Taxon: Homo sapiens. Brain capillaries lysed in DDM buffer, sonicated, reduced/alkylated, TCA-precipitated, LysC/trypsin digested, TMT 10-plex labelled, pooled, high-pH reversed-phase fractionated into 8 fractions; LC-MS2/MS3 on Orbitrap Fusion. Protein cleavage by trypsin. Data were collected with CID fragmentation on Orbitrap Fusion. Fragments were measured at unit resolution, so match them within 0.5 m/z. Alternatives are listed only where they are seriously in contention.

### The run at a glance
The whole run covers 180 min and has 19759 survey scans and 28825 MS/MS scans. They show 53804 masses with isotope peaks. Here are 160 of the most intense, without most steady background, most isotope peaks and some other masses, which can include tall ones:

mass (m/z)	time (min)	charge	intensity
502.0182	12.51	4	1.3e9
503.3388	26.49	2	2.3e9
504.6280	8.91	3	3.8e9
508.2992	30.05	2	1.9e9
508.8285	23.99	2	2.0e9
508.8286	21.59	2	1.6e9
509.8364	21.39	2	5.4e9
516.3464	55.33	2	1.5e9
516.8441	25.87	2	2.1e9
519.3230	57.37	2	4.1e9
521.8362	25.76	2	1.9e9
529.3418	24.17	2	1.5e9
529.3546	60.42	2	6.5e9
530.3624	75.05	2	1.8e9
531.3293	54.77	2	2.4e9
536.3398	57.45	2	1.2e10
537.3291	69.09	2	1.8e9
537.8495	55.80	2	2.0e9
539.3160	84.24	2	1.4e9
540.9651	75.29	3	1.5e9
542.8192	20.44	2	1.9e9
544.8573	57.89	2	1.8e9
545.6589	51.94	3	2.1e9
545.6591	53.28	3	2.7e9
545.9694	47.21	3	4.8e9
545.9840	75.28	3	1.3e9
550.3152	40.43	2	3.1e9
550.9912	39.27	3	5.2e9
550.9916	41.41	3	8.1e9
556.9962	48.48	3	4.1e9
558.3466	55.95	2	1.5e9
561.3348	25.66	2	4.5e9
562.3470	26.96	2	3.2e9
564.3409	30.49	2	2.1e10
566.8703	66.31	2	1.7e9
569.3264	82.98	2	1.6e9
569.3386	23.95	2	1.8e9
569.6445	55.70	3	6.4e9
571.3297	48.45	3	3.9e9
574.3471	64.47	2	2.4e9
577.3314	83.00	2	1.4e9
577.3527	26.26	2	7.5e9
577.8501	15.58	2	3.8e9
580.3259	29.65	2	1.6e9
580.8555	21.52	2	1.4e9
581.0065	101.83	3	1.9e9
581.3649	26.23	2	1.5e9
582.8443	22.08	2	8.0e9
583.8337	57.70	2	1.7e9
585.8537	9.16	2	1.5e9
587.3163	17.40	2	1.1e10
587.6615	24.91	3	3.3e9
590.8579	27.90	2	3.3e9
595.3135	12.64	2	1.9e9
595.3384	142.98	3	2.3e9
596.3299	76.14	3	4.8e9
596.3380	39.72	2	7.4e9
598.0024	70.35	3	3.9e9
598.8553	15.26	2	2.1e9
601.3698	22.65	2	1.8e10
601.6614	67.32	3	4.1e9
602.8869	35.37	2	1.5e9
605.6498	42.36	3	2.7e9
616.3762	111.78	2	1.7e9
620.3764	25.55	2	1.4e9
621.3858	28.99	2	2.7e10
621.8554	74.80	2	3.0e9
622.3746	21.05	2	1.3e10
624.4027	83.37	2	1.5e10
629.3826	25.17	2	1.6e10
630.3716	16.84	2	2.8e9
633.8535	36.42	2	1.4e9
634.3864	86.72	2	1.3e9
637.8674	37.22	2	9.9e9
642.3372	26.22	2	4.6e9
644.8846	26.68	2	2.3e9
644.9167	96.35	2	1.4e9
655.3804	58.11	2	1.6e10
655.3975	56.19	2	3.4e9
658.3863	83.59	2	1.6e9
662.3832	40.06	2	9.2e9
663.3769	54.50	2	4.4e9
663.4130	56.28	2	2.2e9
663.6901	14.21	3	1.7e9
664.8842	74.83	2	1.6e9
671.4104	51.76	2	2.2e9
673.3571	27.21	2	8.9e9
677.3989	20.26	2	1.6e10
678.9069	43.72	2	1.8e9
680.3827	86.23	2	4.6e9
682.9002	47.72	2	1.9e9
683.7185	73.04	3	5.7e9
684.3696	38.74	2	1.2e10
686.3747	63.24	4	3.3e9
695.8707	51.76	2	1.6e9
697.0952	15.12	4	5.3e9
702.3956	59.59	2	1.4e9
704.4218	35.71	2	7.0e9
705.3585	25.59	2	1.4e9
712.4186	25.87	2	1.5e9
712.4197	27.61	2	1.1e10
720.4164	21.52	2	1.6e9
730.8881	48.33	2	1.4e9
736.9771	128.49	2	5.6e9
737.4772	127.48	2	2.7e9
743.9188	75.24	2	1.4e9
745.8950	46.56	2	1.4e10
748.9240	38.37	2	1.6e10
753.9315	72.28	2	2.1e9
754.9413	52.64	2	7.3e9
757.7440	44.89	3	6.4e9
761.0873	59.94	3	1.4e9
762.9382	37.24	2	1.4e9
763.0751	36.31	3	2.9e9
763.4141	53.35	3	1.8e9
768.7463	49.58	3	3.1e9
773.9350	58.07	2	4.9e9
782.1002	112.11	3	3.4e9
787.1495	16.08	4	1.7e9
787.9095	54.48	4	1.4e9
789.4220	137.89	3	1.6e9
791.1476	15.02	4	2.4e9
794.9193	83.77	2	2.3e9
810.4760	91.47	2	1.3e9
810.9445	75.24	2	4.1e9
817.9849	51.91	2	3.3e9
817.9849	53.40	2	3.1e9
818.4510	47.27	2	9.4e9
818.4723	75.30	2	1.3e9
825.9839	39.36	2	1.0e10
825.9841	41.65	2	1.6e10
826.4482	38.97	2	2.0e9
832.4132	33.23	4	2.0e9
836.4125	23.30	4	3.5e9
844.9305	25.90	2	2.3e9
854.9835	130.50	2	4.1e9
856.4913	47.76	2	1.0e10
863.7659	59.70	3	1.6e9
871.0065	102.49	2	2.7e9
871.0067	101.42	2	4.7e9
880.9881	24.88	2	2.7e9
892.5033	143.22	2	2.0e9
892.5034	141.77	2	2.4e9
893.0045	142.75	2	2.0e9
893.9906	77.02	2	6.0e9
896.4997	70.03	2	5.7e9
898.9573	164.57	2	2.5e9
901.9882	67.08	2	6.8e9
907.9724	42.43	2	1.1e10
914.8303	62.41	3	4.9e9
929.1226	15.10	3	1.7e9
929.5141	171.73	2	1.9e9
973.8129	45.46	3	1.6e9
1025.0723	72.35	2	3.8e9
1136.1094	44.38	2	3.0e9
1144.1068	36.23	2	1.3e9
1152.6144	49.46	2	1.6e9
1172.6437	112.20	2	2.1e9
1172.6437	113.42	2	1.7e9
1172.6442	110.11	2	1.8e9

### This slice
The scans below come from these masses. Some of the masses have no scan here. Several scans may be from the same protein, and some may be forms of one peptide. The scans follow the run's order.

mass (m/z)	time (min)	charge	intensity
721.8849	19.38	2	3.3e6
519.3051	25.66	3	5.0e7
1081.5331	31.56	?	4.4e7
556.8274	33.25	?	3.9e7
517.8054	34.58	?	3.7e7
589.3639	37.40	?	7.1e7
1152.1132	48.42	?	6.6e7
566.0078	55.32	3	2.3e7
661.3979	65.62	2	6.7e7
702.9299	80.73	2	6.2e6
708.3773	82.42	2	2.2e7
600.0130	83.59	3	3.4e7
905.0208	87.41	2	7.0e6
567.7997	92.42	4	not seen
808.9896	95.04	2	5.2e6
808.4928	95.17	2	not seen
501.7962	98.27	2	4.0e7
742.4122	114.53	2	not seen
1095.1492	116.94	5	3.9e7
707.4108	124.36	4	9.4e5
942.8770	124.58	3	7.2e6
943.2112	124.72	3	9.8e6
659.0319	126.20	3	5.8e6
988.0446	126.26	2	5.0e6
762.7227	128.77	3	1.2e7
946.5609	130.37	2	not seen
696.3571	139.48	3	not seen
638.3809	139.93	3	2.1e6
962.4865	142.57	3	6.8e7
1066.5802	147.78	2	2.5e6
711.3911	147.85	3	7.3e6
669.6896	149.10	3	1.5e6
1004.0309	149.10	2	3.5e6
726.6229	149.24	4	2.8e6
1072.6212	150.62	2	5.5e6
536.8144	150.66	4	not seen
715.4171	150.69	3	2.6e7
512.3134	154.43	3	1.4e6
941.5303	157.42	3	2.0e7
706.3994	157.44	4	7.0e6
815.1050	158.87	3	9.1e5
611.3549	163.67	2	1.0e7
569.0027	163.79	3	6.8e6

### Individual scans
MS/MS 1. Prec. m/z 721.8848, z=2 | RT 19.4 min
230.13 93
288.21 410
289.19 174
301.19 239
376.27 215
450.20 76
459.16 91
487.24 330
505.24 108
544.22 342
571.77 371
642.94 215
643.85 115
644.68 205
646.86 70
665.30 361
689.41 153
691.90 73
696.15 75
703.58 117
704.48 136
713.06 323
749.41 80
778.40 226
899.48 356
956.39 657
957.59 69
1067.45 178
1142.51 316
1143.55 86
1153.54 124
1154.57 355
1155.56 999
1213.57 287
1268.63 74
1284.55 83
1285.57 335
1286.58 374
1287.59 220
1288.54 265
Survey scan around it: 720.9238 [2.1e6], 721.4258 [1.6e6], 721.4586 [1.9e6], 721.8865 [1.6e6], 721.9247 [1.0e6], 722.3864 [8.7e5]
Marked peaks:
mz,ion
301.19,b1
376.27,y1
450.20,y5++
459.16,a2
487.24,b2
505.24,y2
544.22,b3
571.77,y7++
665.30,y3
713.06,parent-H2O++
778.40,b5
899.48,y5
956.39,y6
1067.45,b7
1142.51,y7
1143.55,y7 isotope
Candidates:
1. [+229.1629]-AWGPHC[+57.0215]EK[+229.1629], probability 99%

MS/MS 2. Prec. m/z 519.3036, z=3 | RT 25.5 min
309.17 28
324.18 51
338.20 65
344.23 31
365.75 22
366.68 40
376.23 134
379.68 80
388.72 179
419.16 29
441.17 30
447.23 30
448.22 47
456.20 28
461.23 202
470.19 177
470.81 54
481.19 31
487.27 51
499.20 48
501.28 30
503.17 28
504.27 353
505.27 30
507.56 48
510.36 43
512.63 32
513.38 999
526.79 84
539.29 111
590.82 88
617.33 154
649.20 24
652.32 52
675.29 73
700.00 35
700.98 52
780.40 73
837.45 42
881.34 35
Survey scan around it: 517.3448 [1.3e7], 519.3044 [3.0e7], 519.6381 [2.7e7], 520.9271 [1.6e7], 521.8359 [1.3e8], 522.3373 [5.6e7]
Marked peaks:
mz,ion
309.17,y3++
338.20,b4++
344.23,b1
376.23,y1
379.68,b5-H2O++
388.72,b5++
461.23,b6-H2O++
470.19,b6++
487.27,y2-NH3
504.27,y2
505.27,y2 isotope
513.38,parent-H2O+++
526.79,b7++
590.82,b8++
617.33,y3
675.29,b4
780.40,y4
Candidates:
1. [+229.1629]-NPPHTYIQK[+229.1629], probability 99%

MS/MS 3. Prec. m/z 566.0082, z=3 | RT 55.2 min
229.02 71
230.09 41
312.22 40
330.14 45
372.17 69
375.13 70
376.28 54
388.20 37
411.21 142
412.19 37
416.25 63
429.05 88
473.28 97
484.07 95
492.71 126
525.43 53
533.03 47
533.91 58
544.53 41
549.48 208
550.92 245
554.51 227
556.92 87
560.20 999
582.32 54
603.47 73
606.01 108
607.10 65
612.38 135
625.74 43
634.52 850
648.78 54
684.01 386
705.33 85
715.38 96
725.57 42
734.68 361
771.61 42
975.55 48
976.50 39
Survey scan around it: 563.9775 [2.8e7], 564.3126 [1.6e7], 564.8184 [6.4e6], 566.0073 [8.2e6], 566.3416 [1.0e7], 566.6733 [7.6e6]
Marked peaks:
mz,ion
229.02,b2
312.22,b3-H2O
330.14,b3
372.17,y4++
411.21,b4-H2O
429.05,b4 or y5++
473.28,y2
492.71,y6++
525.43,b10-H2O++
549.48,y7++
560.20,parent-H2O+++
582.32,b6-NH3
603.47,b11-H2O++
606.01,y8++
612.38,b11++ or y3-NH3
634.52,y9++
684.01,y10++
734.68,y11++
Candidates:
1. NNTVGLIQLNRPK[+229.1629], probability 99%

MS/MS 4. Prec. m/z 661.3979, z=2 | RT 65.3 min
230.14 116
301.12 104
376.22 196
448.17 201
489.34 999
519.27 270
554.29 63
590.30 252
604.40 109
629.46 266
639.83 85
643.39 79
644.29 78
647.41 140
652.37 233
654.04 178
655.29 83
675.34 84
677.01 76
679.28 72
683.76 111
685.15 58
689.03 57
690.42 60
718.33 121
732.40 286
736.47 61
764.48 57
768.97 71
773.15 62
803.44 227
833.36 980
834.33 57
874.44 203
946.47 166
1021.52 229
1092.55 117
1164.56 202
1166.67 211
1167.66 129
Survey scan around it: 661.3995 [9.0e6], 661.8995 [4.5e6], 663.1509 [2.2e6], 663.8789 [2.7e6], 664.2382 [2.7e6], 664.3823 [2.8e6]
Marked peaks:
mz,ion
301.12,b1
376.22,y1
448.17,b2
489.34,y2
519.27,b3
590.30,b4
604.40,y3
647.41,b5
652.37,parent-H2O++
675.34,y4
690.42,a6
718.33,b6
732.40,y5
803.44,y6
833.36,b7
834.33,b7 isotope
874.44,y7
946.47,b8
1021.52,y8
Candidates:
1. [+229.1629]-AFAAGADIK[+229.1629], probability 99%

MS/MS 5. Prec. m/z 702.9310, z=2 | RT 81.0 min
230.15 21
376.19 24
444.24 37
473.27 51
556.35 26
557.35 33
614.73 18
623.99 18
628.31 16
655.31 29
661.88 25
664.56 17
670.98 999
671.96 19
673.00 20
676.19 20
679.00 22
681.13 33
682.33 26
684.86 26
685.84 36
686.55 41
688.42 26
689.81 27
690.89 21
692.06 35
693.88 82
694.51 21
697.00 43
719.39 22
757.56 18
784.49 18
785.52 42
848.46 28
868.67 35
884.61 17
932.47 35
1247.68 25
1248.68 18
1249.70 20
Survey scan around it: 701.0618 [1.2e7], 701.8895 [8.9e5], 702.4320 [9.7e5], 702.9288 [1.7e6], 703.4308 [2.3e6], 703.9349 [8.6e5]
Marked peaks:
mz,ion
376.19,y1
444.24,b2
473.27,y2
557.35,b3
686.55,b4
693.88,parent-H2O++
719.39,y4
785.52,b5
848.46,y5
932.47,b6
Candidates:
1. [+229.1629]-TLIEVM[+15.9949]PK[+229.1629], probability 90%

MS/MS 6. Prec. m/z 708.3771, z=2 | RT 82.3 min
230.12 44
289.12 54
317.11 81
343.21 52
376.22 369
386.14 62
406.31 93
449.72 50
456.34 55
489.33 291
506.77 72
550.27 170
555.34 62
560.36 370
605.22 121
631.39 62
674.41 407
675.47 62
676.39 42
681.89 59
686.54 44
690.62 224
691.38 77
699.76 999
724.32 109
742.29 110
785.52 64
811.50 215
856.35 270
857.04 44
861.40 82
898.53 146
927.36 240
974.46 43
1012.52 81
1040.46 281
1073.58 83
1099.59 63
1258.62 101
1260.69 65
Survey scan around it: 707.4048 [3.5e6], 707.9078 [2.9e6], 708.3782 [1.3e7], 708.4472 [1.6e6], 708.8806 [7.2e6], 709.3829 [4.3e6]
Marked peaks: -
Candidates: not identified

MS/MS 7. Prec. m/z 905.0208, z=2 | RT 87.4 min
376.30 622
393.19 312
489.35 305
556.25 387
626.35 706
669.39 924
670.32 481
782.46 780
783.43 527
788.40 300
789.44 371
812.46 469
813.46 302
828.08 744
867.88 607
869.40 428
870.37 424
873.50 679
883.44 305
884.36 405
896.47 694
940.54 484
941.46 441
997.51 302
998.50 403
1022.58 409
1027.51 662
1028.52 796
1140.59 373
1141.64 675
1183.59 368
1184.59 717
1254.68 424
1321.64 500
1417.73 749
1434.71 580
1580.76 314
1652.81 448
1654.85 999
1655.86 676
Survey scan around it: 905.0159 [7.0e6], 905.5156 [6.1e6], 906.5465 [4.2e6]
Marked peaks:
mz,ion
376.30,y1
393.19,b1
489.35,y2
556.25,b2
626.35,y3
669.39,b3
670.32,b3 isotope
782.46,b4
812.46,y5
813.46,y5 isotope
869.40,b5
883.44,y6
940.54,y7
997.51,b7
1027.51,y8
1140.59,y9
1183.59,b9
Candidates:
1. [+229.1629]-YYLLSGAGEHLK[+229.1629], probability 99%

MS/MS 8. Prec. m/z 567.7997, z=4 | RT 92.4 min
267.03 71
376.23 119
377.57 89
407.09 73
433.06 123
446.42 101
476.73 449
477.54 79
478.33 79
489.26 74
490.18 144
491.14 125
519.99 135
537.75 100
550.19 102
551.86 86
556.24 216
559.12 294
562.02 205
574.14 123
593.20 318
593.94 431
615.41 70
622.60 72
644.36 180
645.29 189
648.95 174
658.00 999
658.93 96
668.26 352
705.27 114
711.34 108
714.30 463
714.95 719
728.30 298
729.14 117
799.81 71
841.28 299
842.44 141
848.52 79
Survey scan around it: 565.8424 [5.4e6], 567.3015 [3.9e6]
Marked peaks:
mz,ion
267.03,b2
376.23,y1
446.42,y5++
476.73,y9+++
489.26,y2
519.99,y6++
556.24,b5-H2O
574.14,b5
593.20,y7++
648.95,y8-H2O++
658.00,y8++
668.26,y15+++
714.30,y9++
728.30,b7
729.14,b7 isotope
799.81,y11++
841.28,b8
842.44,b8 isotope
Candidates:
1. HEYGSPGILEFFHHQLK[+229.1629], probability 99%

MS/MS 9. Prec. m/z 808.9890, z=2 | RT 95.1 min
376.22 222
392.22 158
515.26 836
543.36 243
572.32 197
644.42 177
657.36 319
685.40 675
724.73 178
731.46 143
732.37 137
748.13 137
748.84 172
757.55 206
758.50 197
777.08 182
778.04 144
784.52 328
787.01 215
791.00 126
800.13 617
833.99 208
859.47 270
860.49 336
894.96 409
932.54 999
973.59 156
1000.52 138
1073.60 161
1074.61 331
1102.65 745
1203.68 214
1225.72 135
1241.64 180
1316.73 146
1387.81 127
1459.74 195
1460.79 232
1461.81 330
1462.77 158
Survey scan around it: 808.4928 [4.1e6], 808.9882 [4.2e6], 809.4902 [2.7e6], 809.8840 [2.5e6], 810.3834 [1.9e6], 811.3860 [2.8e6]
Marked peaks:
mz,ion
376.22,y1
515.26,a3
543.36,b3
644.42,b4
757.55,b5
800.13,parent-H2O++
860.49,y6
973.59,y7
1000.52,b8
1074.61,y8
1203.68,y9
1241.64,b10
1316.73,y10
Candidates:
1. [+229.1629]-ALETIGAN[+0.9840]LQK[+229.1629], probability 80%
2. [+229.1629]-ALETIGANLQ[+0.9840]K[+229.1629], probability 5%
Too few site-determining ions to place the modification firmly.

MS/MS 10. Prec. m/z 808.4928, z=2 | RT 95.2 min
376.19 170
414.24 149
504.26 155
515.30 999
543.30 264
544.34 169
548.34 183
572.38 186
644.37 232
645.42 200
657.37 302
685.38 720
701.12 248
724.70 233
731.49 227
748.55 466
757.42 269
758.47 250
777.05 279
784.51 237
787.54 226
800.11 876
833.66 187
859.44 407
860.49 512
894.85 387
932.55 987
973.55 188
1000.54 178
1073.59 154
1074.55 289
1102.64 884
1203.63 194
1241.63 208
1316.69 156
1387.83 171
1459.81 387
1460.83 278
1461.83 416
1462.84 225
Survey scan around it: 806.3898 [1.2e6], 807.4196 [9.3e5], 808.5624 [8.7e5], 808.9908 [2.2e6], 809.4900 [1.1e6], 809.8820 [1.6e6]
Marked peaks:
mz,ion
376.19,y1
414.24,b2
504.26,y2
515.30,a3
543.30,b3
644.37,b4
731.49,y4
757.42,b5
784.51,y5-H2O
859.44,y6
1073.59,y8
Candidates:
1. [+229.1629]-ALETIGANLQK[+229.1629], probability 99%

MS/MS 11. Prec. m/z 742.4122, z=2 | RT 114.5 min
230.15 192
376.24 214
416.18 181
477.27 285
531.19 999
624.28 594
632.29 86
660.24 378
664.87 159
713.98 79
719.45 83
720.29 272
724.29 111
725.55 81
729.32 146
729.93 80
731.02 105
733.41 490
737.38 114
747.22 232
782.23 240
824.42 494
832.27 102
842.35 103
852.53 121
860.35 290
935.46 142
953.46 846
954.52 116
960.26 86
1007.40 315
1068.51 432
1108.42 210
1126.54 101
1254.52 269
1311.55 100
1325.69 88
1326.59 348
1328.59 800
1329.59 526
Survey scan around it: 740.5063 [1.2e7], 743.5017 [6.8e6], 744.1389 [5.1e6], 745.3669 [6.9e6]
Marked peaks:
mz,ion
376.24,y1
416.18,b1
477.27,y2
531.19,b2
624.28,y3
632.29,a3
660.24,b3
719.45,y4-H2O
720.29,y4-NH3
729.32,b4-H2O
733.41,parent-H2O++
737.38,y4
747.22,b4
824.42,y5
842.35,b5-H2O
860.35,b5
935.46,y6-H2O
953.46,y6
954.52,y6 isotope
1007.40,b6
1068.51,y7
1108.42,b7
Candidates:
1. [+229.1629]-WDESIFTK[+229.1629], probability 99%

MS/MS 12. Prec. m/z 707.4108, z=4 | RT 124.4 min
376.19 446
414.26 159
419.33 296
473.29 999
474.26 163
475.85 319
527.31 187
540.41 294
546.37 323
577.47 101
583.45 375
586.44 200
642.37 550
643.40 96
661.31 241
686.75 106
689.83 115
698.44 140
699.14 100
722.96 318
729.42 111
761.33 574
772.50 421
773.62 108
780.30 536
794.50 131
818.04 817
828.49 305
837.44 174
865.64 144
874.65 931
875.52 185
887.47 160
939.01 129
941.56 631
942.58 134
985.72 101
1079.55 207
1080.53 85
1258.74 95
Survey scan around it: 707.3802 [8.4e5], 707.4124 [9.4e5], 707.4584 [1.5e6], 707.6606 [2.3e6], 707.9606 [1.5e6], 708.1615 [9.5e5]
Marked peaks:
mz,ion
376.19,y1
419.33,b7++
473.29,a3
475.85,b8++
540.41,b9++
546.37,y3
583.45,y14+++
661.31,y4
794.50,b14-H2O++
837.44,b7
865.64,y14-H2O++
874.65,y14++
939.01,y15++
985.72,b17++
1079.55,b9
1080.53,b9 isotope
Candidates:
1. [+229.1629]-GTLPPAALEPQTTVIHNPVDGIK[+229.1629], probability 90%

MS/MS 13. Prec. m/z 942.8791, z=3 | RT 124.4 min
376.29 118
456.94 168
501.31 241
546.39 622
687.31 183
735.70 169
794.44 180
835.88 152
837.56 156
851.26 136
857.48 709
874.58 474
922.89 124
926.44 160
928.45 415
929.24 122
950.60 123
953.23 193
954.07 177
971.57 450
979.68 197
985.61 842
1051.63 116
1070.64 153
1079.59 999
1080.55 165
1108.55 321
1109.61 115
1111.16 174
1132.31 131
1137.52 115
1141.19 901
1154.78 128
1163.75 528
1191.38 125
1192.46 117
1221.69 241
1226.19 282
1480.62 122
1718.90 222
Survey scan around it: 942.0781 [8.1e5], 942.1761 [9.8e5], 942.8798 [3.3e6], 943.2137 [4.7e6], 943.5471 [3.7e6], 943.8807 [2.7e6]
The same neutral mass as scan 12, in a different charge state and at about the same time. Recurring here: that scan's b7, b9, b17++, y1, y3 and y14++.
Marked peaks:
mz,ion
376.29,y1
501.31,b3
546.39,y3
794.44,b14-H2O++
837.56,b7
851.26,b15-H2O++
857.48,y6
874.58,y14++
928.45,b16++
950.60,b8
971.57,y7
985.61,b17++
1051.63,a9
1079.59,b9
1080.55,b9 isotope
1108.55,y8
1109.61,y8 isotope
1132.31,b20-H2O++
1141.19,b20++
1154.78,y20-H2O++
1163.75,y20++
1221.69,y9
1226.19,b22++
1718.90,b15
Candidates:
1. [+229.1629]-GTLPPAALEPQTTVIHNPVDGIK[+229.1629], probability 90%

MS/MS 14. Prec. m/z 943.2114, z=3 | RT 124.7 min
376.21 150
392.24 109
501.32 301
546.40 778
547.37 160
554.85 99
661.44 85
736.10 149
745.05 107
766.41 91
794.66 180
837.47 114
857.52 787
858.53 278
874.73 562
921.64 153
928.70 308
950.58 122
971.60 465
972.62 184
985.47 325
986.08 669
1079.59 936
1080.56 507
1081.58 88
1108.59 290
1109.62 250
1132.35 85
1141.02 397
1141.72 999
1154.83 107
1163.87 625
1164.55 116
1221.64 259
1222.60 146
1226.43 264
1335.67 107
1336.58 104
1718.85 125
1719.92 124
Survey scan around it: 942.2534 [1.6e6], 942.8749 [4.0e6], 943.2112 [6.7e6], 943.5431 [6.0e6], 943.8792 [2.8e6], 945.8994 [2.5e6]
Marked peaks:
mz,ion
376.21,y1
501.32,b3
546.40,y3
547.37,y3 isotope
554.85,y8++
661.44,y4
745.05,b13-H2O++
766.41,b6
794.66,b14-H2O++
837.47,b7
857.52,y6
858.53,y6 isotope
874.73,y14++
928.70,b16++
950.58,b8
971.60,y7
972.62,y7 isotope
985.47,b17++
1079.59,b9
1080.56,b9 isotope
1108.59,y8
1109.62,y8 isotope
1132.35,b20-H2O++
1141.02,b20++
1154.83,y20-H2O++
1163.87,y20++
1221.64,y9
1222.60,y9 isotope
1226.43,b22++
1718.85,b15
1719.92,b15 isotope
Candidates:
1. [+229.1629]-GTLPPAALEPQTTVIHNPVDGIK[+229.1629] selected as M+1, probability 90%

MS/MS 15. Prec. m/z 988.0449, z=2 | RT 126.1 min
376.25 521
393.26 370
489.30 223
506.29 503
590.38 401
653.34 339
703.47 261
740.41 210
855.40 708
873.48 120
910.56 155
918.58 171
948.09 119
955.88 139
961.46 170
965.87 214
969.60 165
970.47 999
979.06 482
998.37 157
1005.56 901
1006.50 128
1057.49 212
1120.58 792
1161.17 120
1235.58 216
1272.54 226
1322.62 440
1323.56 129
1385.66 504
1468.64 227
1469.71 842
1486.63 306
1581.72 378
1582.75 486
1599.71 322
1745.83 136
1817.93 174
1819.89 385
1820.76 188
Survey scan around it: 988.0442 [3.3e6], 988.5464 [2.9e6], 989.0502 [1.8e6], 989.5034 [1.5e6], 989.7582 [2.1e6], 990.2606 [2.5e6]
Marked peaks:
mz,ion
376.25,y1
393.26,b1
489.30,y2
506.29,b2
590.38,y3
653.34,b3
703.47,y4
740.41,b4
855.40,b5
918.58,y6
970.47,b6
979.06,parent-H2O++
1005.56,y7
1006.50,y7 isotope
1057.49,b7
1120.58,y8
1235.58,y9
1272.54,b9
1322.62,y10
1323.56,y10 isotope
1385.66,b10
1468.64,b11-H2O
1469.71,y11
1486.63,b11
1581.72,b12-H2O
1582.75,y12
1599.71,b12
Candidates:
1. [+229.1629]-YIFSDDSSQLTIK[+229.1629], probability 99%

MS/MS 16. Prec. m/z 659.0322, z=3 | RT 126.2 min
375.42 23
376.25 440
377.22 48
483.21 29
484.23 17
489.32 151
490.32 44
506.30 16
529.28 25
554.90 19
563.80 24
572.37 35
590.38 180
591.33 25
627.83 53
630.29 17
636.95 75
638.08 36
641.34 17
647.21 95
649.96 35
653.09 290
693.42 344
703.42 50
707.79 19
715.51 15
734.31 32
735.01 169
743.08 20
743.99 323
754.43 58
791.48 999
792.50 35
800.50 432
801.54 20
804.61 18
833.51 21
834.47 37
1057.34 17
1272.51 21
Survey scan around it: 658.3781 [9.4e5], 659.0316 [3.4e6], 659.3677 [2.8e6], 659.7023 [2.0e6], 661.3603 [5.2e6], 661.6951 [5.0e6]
Same neutral mass as scan 15, in a different charge state and at about the same time. Recurring here: scan 15's b2, b9, y1, y2, y3 and y4.
Marked peaks:
mz,ion
376.25,y1
377.22,y1 isotope
489.32,y2
490.32,y2 isotope
506.30,b2
529.28,b7++
563.80,b8-H2O++
572.37,y3-H2O
590.38,y3
591.33,y3 isotope
627.83,b9-H2O++
636.95,b9++
693.42,b10++
703.42,y4
735.01,b11-H2O++
743.99,b11++
791.48,b12-H2O++
800.50,b12++
1272.51,b9
Candidates:
1. [+229.1629]-YIFSDDSSQLTIK[+229.1629], probability 99%

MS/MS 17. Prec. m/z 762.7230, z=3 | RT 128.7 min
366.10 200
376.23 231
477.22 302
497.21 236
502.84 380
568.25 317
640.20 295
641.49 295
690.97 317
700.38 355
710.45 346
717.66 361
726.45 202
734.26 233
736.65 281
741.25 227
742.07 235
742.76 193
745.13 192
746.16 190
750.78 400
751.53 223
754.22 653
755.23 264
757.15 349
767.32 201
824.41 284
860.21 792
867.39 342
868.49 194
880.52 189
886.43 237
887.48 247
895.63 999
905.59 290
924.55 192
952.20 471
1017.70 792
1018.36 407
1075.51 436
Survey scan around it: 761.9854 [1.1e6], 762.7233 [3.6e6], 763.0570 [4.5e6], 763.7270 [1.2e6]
Marked peaks:
mz,ion
366.10,b3-H2O
376.23,y1
477.22,y2
497.21,b4
502.84,y6++
568.25,b5
640.20,y3
710.45,b12++
717.66,y10++
754.22,y4 or b6
767.32,y11++ or b13++
860.21,y12++
867.39,y5
868.49,y5 isotope
886.43,y13-H2O++
895.63,y13++
905.59,b15++
952.20,y14++
1017.70,y15++
1075.51,y16++
Candidates:
1. HDMLAWVNDSLHLNYTK[+229.1629], probability 99%

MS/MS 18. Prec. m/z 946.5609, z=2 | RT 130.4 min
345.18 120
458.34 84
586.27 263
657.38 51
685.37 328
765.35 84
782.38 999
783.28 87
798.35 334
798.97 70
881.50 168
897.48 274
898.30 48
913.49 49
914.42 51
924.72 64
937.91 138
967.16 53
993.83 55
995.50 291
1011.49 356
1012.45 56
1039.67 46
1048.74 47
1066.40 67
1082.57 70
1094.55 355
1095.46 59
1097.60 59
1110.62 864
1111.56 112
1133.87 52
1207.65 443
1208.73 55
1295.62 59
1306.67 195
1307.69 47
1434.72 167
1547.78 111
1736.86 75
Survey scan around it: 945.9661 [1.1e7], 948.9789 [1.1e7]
Marked peaks:
mz,ion
345.18,b1
458.34,b2
586.27,b3
657.38,a4
685.37,y6 or b4
765.35,y7-NH3 or y14-H2O++
782.38,y7
783.28,y7 isotope
798.35,b5
881.50,y8
897.48,b6
898.30,b6 isotope
995.50,y9
1011.49,b7
1012.45,b7 isotope
1082.57,a8
1094.55,y10
1095.46,y10 isotope
1110.62,b8
1111.56,b8 isotope
1207.65,y11
1208.73,y11 isotope
1306.67,y12
1307.69,y12 isotope
1434.72,y13
1547.78,y14
Candidates:
1. [+229.1629]-DIQVIVNVPPTIQAR, probability 99%

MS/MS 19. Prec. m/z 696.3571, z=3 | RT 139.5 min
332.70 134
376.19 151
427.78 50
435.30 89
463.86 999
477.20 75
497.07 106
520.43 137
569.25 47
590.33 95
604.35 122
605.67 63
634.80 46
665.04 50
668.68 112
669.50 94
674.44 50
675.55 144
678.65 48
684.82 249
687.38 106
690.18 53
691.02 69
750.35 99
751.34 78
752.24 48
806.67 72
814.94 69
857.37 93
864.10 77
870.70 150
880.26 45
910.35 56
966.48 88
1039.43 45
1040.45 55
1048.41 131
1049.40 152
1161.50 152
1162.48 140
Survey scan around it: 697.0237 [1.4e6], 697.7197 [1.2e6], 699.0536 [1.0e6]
Marked peaks:
mz,ion
332.70,b3++
376.19,y6++
463.86,b5++
520.43,b6++
604.35,y5 or b8++
668.68,b9++
864.10,b13++
880.26,y7
1039.43,b6
1048.41,y9
1161.50,y10
1162.48,y10 isotope
Candidates:
1. [+229.1629]-YRDFDIPAEFSGVWR, probability 99%

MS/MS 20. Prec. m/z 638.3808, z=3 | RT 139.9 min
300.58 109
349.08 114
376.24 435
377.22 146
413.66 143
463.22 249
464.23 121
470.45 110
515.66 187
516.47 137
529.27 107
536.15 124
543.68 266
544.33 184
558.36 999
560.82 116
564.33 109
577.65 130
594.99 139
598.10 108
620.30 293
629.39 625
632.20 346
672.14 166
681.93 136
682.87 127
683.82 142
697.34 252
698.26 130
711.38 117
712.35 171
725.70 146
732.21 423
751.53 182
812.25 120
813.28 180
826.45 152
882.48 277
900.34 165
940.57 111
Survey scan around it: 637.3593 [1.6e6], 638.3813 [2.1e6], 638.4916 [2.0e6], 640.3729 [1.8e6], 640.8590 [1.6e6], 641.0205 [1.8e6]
Marked peaks:
mz,ion
376.24,y1
377.22,y1 isotope
413.66,b6++ or y5++
463.22,y2
470.45,b7++
543.68,y7++ or b8++
632.20,parent-H2O+++
697.34,y4
698.26,y4 isotope
725.70,b11++
826.45,y5 or b6
Candidates:
1. [+229.1629]-ELAAVLLFEPHSK[+229.1629] selected as M+1, probability 98%

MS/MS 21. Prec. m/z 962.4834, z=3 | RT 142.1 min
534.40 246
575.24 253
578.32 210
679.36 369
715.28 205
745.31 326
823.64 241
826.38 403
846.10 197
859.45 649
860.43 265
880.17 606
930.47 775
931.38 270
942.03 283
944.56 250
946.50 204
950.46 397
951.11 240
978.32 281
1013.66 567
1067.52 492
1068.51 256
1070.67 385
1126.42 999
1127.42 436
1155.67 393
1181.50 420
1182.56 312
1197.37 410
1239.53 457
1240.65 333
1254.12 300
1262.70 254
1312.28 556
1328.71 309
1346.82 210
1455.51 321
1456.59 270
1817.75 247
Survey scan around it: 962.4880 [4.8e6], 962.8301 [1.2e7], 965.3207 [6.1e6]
Marked peaks:
mz,ion
534.40,y10++
575.24,y5
578.32,b4
679.36,b5
715.28,y13++
745.31,y7
823.64,y15++
826.38,b6
859.45,y8
860.43,y8 isotope
880.17,y16++
930.47,y9
931.38,y9 isotope
978.32,b16++
1013.66,b17++
1067.52,y10
1068.51,y10 isotope
1070.67,b18++
1126.42,b9
1127.42,b9 isotope
1155.67,b20++
1181.50,y11
1182.56,y11 isotope
1239.53,b10
1240.65,b10 isotope
1262.70,b22++
1312.28,b23++
1328.71,y12
1346.82,b24-H2O++
1455.51,b12
1456.59,b12 isotope
1817.75,b15
Candidates:
1. [+229.1629]-GAGYTFGQDISETFNHANGLTLVSR selected as M+1, probability 90%

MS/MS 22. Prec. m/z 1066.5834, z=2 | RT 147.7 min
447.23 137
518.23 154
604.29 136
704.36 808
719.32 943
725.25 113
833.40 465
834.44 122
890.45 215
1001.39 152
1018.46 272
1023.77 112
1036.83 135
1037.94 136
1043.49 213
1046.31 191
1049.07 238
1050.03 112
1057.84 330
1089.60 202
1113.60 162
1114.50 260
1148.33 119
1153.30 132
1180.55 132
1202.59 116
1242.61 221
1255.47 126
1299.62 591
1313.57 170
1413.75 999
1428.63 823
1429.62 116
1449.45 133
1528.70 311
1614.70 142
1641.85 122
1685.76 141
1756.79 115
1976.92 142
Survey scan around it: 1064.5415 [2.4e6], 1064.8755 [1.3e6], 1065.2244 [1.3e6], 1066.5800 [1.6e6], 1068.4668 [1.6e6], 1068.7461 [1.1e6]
Marked peaks:
mz,ion
447.23,y2
518.23,y3
604.29,b3
704.36,y4
719.32,b4
833.40,b5
834.44,b5 isotope
890.45,y6
1001.39,y7-NH3
1018.46,y7
1043.49,b7
1057.84,parent-H2O++
1089.60,y8
1114.50,b8
1202.59,y9
1242.61,b9
1299.62,y10
1313.57,b10
1413.75,y11
1428.63,b11
1429.62,b11 isotope
1528.70,y12
1614.70,b12
1641.85,y13
1685.76,b13
1756.79,b14
Candidates:
1. [+229.1629]-NFIN[+0.9840]NPLAQADWAAK[+229.1629], probability 90%
2. [+229.1629]-NFINN[+0.9840]PLAQADWAAK[+229.1629], probability 5%
Too few site-determining ions to place the modification firmly.

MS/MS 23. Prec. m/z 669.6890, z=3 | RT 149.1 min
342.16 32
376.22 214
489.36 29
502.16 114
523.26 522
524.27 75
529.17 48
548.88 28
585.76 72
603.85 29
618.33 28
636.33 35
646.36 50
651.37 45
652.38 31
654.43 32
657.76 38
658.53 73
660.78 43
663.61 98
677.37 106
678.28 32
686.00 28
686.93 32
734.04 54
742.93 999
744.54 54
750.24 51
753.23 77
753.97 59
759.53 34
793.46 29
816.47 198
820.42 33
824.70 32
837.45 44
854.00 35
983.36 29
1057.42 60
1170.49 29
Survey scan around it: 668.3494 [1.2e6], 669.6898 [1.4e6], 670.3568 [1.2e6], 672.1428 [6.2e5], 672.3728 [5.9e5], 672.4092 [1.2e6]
Marked peaks:
mz,ion
342.16,b3
376.22,y1
502.16,b4
523.26,y2
524.27,y2 isotope
529.17,b10++
585.76,b11++
618.33,y3-H2O
636.33,y3
663.61,parent-H2O+++
677.37,b13-H2O++
742.93,b14++
816.47,b15++
820.42,y5-NH3
837.45,y5
1057.42,b10
1170.49,b11
Candidates:
1. NNLC[+57.0215]PSGSNIISNLFK[+229.1629], probability 99%

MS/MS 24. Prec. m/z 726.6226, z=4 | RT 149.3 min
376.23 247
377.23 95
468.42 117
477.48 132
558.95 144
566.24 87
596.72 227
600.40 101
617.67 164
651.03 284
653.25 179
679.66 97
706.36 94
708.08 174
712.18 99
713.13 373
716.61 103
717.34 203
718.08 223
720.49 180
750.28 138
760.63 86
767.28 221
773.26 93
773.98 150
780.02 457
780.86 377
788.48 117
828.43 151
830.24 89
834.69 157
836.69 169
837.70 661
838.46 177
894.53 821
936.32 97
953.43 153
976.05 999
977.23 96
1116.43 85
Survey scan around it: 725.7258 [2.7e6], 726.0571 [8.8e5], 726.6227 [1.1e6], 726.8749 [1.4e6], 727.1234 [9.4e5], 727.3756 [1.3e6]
Marked peaks:
mz,ion
558.95,y8++
566.24,y4
653.25,y5
708.08,b11-H2O++
717.34,b11++
750.28,y6-NH3
767.28,y6
837.70,b13++
894.53,b14++
936.32,y7-NH3
953.43,y7
976.05,b15++
1116.43,y8
Candidates:
1. [+229.1629]-NIITHAPNLDNIELYWNSYNNR, probability 90%

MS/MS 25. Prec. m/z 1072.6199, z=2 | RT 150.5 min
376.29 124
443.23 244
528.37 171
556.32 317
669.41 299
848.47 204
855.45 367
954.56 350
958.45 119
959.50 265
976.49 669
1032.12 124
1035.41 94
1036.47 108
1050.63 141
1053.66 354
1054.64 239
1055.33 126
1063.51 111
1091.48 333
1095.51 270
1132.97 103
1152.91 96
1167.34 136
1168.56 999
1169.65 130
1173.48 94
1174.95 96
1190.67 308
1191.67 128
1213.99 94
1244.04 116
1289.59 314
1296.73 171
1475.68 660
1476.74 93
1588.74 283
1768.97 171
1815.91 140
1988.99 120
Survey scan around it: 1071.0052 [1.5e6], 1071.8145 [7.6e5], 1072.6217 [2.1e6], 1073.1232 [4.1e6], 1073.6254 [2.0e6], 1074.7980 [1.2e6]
Marked peaks:
mz,ion
376.29,y1
443.23,b2
528.37,a3
556.32,b3
669.41,b4
848.47,y6
855.45,b6
954.56,b7
958.45,y7-H2O
959.50,y7-NH3
976.49,y7
1036.47,b8-NH3
1053.66,b8
1054.64,b8 isotope
1063.51,parent-H2O++
1091.48,y8
1168.56,b9
1169.65,b9 isotope
1173.48,y9-NH3
1190.67,y9
1191.67,y9 isotope
1289.59,y10
1296.73,b10
1475.68,y12
1476.74,y12 isotope
1588.74,y13
1768.97,b15
1815.91,y15
Candidates:
1. [+229.1629]-VNIIGEVVDQGSTNLK[+229.1629], probability 99%

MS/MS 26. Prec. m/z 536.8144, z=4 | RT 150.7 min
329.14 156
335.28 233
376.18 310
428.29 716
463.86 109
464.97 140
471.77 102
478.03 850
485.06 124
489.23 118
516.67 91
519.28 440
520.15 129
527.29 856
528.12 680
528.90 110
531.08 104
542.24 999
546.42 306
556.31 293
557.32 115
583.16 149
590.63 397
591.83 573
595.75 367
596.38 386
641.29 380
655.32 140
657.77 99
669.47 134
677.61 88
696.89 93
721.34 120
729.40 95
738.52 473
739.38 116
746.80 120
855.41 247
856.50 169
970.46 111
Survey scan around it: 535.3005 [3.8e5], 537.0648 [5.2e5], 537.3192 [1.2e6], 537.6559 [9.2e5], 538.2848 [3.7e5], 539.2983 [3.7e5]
Same neutral mass as scan 25, at another charge and at about the same time. Shared peaks include that scan's b3, b4, b6 and y1.
Marked peaks:
mz,ion
329.14,b1
335.28,b4++
376.18,y1
489.23,y2
527.29,b8++
546.42,y8++
556.31,b3
557.32,b3 isotope
595.75,y9++
669.47,b4
677.61,b11++
721.34,b12++
729.40,y12-H2O++
738.52,y12++
855.41,b6
856.50,b6 isotope
Candidates:
1. [+229.1629]-VNIIGEVVDQGSTNLK[+229.1629], probability 99%

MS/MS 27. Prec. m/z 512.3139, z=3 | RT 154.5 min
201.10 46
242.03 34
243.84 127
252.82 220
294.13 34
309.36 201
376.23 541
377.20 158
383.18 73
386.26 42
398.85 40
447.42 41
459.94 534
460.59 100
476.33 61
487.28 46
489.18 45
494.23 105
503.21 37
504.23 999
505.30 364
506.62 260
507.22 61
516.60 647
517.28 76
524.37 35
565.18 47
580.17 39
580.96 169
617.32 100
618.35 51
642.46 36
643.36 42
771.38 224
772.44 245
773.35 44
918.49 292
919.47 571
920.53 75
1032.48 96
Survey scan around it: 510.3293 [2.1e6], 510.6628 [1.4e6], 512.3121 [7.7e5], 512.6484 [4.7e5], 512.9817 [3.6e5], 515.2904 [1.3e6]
Marked peaks:
mz,ion
252.82,y2++
309.36,y3++
376.23,y1
377.20,y1 isotope
386.26,b5++
447.42,y5++
459.94,b6++
487.28,y2-NH3
504.23,y2
505.30,y2 isotope
506.62,parent-H2O+++
507.22,b7-H2O++
516.60,b7++
580.17,b8++
617.32,y3
618.35,y3 isotope
642.46,b4
771.38,b5
918.49,b6
Candidates:
1. [+229.1629]-LGLEEFLQK[+229.1629], probability 99%

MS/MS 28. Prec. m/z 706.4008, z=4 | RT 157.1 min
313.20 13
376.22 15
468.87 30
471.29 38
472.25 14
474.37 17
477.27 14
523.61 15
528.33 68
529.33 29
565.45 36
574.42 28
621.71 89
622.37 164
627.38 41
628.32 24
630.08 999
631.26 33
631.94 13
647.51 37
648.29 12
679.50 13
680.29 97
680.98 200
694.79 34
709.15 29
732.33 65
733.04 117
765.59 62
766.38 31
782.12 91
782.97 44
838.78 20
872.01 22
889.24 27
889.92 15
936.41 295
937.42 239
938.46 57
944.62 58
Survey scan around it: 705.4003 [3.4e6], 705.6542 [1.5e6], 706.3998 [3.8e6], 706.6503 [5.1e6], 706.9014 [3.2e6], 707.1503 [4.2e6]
Marked peaks:
mz,ion
468.87,y8++
647.51,y9++
680.29,b11++
709.15,b12++
732.33,y11++
765.59,b13++
782.12,y12++
889.24,y14++
936.41,y8
Candidates:
1. [+229.1629]-EASMEGIVTIVGLK[+229.1629]PETTYAVR, probability 90%

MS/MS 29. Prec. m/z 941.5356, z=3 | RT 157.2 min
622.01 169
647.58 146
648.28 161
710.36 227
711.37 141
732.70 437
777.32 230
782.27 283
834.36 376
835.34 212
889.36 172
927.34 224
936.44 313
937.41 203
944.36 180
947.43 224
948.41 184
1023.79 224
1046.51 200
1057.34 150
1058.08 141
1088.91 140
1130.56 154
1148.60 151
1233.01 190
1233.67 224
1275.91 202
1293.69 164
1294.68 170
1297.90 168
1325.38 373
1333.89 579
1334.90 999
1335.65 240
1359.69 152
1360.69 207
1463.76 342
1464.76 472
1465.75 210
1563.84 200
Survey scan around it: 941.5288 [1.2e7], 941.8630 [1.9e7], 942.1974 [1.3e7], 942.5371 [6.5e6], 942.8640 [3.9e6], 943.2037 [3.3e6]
Same neutral mass as scan 28, at another charge and at about the same time. The peaks in common include scan 28's y8, y9++, y11++, y12++ and y14++.
Marked peaks:
mz,ion
647.58,y9++
648.28,b4
710.36,y6
732.70,y11++
777.32,b5
782.27,y12++
834.36,b6
835.34,b6 isotope
889.36,y14++
936.44,y8
937.41,y8 isotope
944.36,b14++
947.43,b7
1023.79,y17++
1046.51,b8
1057.34,b16++
1233.01,y21++
1293.69,y9
1359.69,b11
1463.76,y11
Candidates:
1. [+229.1629]-EASMEGIVTIVGLK[+229.1629]PETTYAVR, probability 90%

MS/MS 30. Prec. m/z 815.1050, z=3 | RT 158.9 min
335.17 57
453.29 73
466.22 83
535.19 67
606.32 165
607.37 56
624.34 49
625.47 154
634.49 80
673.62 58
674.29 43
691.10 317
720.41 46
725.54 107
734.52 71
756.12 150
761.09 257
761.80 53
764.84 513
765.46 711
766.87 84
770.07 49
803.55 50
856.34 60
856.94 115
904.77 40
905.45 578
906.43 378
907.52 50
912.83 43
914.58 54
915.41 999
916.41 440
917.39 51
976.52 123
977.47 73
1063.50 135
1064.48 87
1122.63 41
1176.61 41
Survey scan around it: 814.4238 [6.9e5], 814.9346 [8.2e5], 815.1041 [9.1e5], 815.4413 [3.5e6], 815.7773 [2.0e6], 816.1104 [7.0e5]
Marked peaks:
mz,ion
453.29,y8++
624.34,y12++
625.47,b10-H2O++
634.49,b10++
674.29,b4
691.10,b11++
725.54,b12-H2O++
734.52,b12++
756.12,y15-H2O++
761.09,b13-H2O++
764.84,y15++
770.07,b13++
905.45,y8
906.43,y8 isotope
915.41,b6
916.41,b6 isotope
976.52,y9
977.47,y9 isotope
1063.50,y10
1064.48,y10 isotope
1176.61,y11
Candidates:
1. [+229.1629]-SIEDLQPPSALSAPFTNSLAR, probability 90%

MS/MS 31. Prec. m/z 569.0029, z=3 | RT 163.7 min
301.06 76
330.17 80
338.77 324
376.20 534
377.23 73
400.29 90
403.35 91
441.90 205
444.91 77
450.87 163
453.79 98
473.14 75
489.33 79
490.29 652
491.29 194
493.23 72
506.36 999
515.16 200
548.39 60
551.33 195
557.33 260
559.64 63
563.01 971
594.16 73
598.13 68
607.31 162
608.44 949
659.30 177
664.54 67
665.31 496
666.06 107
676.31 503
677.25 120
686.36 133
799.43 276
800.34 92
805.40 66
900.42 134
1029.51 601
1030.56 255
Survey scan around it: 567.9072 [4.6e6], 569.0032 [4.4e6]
Marked peaks:
mz,ion
338.77,y3++
376.20,y1
377.23,y1 isotope
400.29,b5++
403.35,y4++
441.90,b6-H2O++
444.91,y5-H2O++
450.87,b6++
453.79,y5++
473.14,y2-NH3
490.29,y2
491.29,y2 isotope
506.36,b7-H2O++
515.16,b7++
563.01,parent-H2O+++
608.44,b8++
659.30,y3-NH3
665.31,b9++
676.31,y3
677.25,y3 isotope
686.36,b4
799.43,b5
800.34,b5 isotope
805.40,y4
900.42,b6
1029.51,b7
1030.56,b7 isotope
Candidates:
1. [+229.1629]-IETLLTEWNK[+229.1629], probability 99%

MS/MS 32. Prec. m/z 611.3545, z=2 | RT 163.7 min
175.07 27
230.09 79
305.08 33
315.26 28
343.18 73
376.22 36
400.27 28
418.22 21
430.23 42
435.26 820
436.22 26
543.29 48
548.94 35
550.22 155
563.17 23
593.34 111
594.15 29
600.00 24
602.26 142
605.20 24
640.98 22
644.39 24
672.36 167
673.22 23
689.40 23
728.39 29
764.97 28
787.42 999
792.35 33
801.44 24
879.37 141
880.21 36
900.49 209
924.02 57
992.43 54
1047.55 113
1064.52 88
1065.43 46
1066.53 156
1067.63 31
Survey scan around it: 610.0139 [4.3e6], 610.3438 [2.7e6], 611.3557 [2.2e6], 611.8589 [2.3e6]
Marked peaks:
mz,ion
175.07,y1
305.08,y2-NH3
315.26,a1
343.18,b1
418.22,y3-NH3
430.23,b2
435.26,y3
436.22,y3 isotope
543.29,b3
550.22,y4
602.26,parent-H2O++
644.39,a4
672.36,b4
673.22,b4 isotope
787.42,b5
792.35,y6
879.37,y7
880.21,y7 isotope
900.49,b6
1047.55,b7
Candidates:
1. [+229.1629]-LSLEDLFR, probability 99%

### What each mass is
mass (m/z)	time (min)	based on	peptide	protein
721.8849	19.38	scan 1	[+229.1629]-AWGPHC[+57.0215]EK[+229.1629]	LTBP1
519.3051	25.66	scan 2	[+229.1629]-NPPHTYIQK[+229.1629]	FMNL3 (or a close relative)
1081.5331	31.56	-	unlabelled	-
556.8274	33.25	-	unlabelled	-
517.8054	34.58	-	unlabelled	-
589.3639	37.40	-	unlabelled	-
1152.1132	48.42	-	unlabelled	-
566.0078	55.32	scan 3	NNTVGLIQLNRPK[+229.1629]	ECHS1
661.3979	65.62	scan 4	[+229.1629]-AFAAGADIK[+229.1629]	ECHS1
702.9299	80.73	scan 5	[+229.1629]-TLIEVM[+15.9949]PK[+229.1629]	CYFIP2
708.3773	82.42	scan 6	unlabelled	-
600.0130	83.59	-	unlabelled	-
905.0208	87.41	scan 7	[+229.1629]-YYLLSGAGEHLK[+229.1629]	MYH9
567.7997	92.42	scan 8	HEYGSPGILEFFHHQLK[+229.1629]	CYFIP2 (or a close relative)
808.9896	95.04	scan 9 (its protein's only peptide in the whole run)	[+229.1629]-ALETIGAN[+0.9840]LQK[+229.1629] (site uncertain)	RPTOR (rests on one peptide)
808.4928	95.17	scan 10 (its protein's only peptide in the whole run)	[+229.1629]-ALETIGANLQK[+229.1629]	RPTOR (rests on one peptide)
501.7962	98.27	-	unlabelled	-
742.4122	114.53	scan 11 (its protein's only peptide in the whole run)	[+229.1629]-WDESIFTK[+229.1629]	TSPAN14 (rests on one peptide)
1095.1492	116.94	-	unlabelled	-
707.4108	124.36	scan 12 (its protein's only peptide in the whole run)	[+229.1629]-GTLPPAALEPQTTVIHNPVDGIK[+229.1629]	CAMK2B (rests on one peptide)
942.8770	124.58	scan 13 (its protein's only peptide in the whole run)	[+229.1629]-GTLPPAALEPQTTVIHNPVDGIK[+229.1629]	CAMK2B (rests on one peptide)
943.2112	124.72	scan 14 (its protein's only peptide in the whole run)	[+229.1629]-GTLPPAALEPQTTVIHNPVDGIK[+229.1629] selected as M+1	CAMK2B (rests on one peptide)
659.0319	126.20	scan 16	[+229.1629]-YIFSDDSSQLTIK[+229.1629]	NCAM1
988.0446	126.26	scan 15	[+229.1629]-YIFSDDSSQLTIK[+229.1629]	NCAM1
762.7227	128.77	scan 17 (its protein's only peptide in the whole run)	HDMLAWVNDSLHLNYTK[+229.1629]	MAPRE3 (rests on one peptide)
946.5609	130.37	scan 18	[+229.1629]-DIQVIVNVPPTIQAR	NCAM1
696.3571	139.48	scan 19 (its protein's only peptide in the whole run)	[+229.1629]-YRDFDIPAEFSGVWR	CLIC2 (rests on one peptide)
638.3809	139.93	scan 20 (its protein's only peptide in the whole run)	[+229.1629]-ELAAVLLFEPHSK[+229.1629] selected as M+1	RAPGEF3 (rests on one peptide)
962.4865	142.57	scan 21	[+229.1629]-GAGYTFGQDISETFNHANGLTLVSR selected as M+1	PPP2CA (or a close relative)
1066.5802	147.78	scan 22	[+229.1629]-NFIN[+0.9840]NPLAQADWAAK[+229.1629] (site uncertain)	MYH9
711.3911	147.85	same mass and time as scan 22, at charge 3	[+229.1629]-NFIN[+0.9840]NPLAQADWAAK[+229.1629] (site uncertain)	MYH9
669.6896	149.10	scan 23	NNLC[+57.0215]PSGSNIISNLFK[+229.1629]	CD81
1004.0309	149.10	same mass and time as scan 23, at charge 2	NNLC[+57.0215]PSGSNIISNLFK[+229.1629]	CD81
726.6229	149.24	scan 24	[+229.1629]-NIITHAPNLDNIELYWNSYNNR	NDRG2
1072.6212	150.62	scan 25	[+229.1629]-VNIIGEVVDQGSTNLK[+229.1629]	ADD3
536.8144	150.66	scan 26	[+229.1629]-VNIIGEVVDQGSTNLK[+229.1629]	ADD3
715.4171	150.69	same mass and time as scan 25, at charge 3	[+229.1629]-VNIIGEVVDQGSTNLK[+229.1629]	ADD3
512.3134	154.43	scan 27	[+229.1629]-LGLEEFLQK[+229.1629]	FMNL3
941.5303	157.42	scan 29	[+229.1629]-EASMEGIVTIVGLK[+229.1629]PETTYAVR	NCAM1
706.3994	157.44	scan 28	[+229.1629]-EASMEGIVTIVGLK[+229.1629]PETTYAVR	NCAM1
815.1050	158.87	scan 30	[+229.1629]-SIEDLQPPSALSAPFTNSLAR	FMNL3
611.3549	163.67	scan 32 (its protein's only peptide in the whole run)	[+229.1629]-LSLEDLFR	DPP10 (rests on one peptide)
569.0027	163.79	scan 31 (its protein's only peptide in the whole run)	[+229.1629]-IETLLTEWNK[+229.1629]	DMXL2 (rests on one peptide)

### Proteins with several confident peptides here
- Scans 2, 27 and 30: 3 peptides of Formin-like protein 3 (FMNL3, Q8IVF7). These scans cover residues 77-85, 174-194 and 350-358 of its 1028 residues. 1 of the peptides could also come from a close relative.
- Scans 3 and 4: 2 peptides of Enoyl-CoA hydratase, mitochondrial (ECHS1, P30084). These scans cover residues 44-56 and 93-101 of its 290 residues.
- Scans 5 and 8: 2 peptides of Cytoplasmic FMR1-interacting protein 2 (CYFIP2, Q96F07). These scans cover residues 975-982 and 989-1005 of its 1278 residues. 1 of the peptides could also come from a close relative.
- Scans 7 and 22: 2 peptides of Myosin-9 (MYH9, P35579). These scans cover residues 15-29 and 278-289 of its 1960 residues.
- Scans 15, 16, 18, 28 and 29: 3 peptides of Neural cell adhesion molecule 1 (NCAM1, P13591). These scans cover residues 203-217, 263-275 and 564-585 of its 858 residues.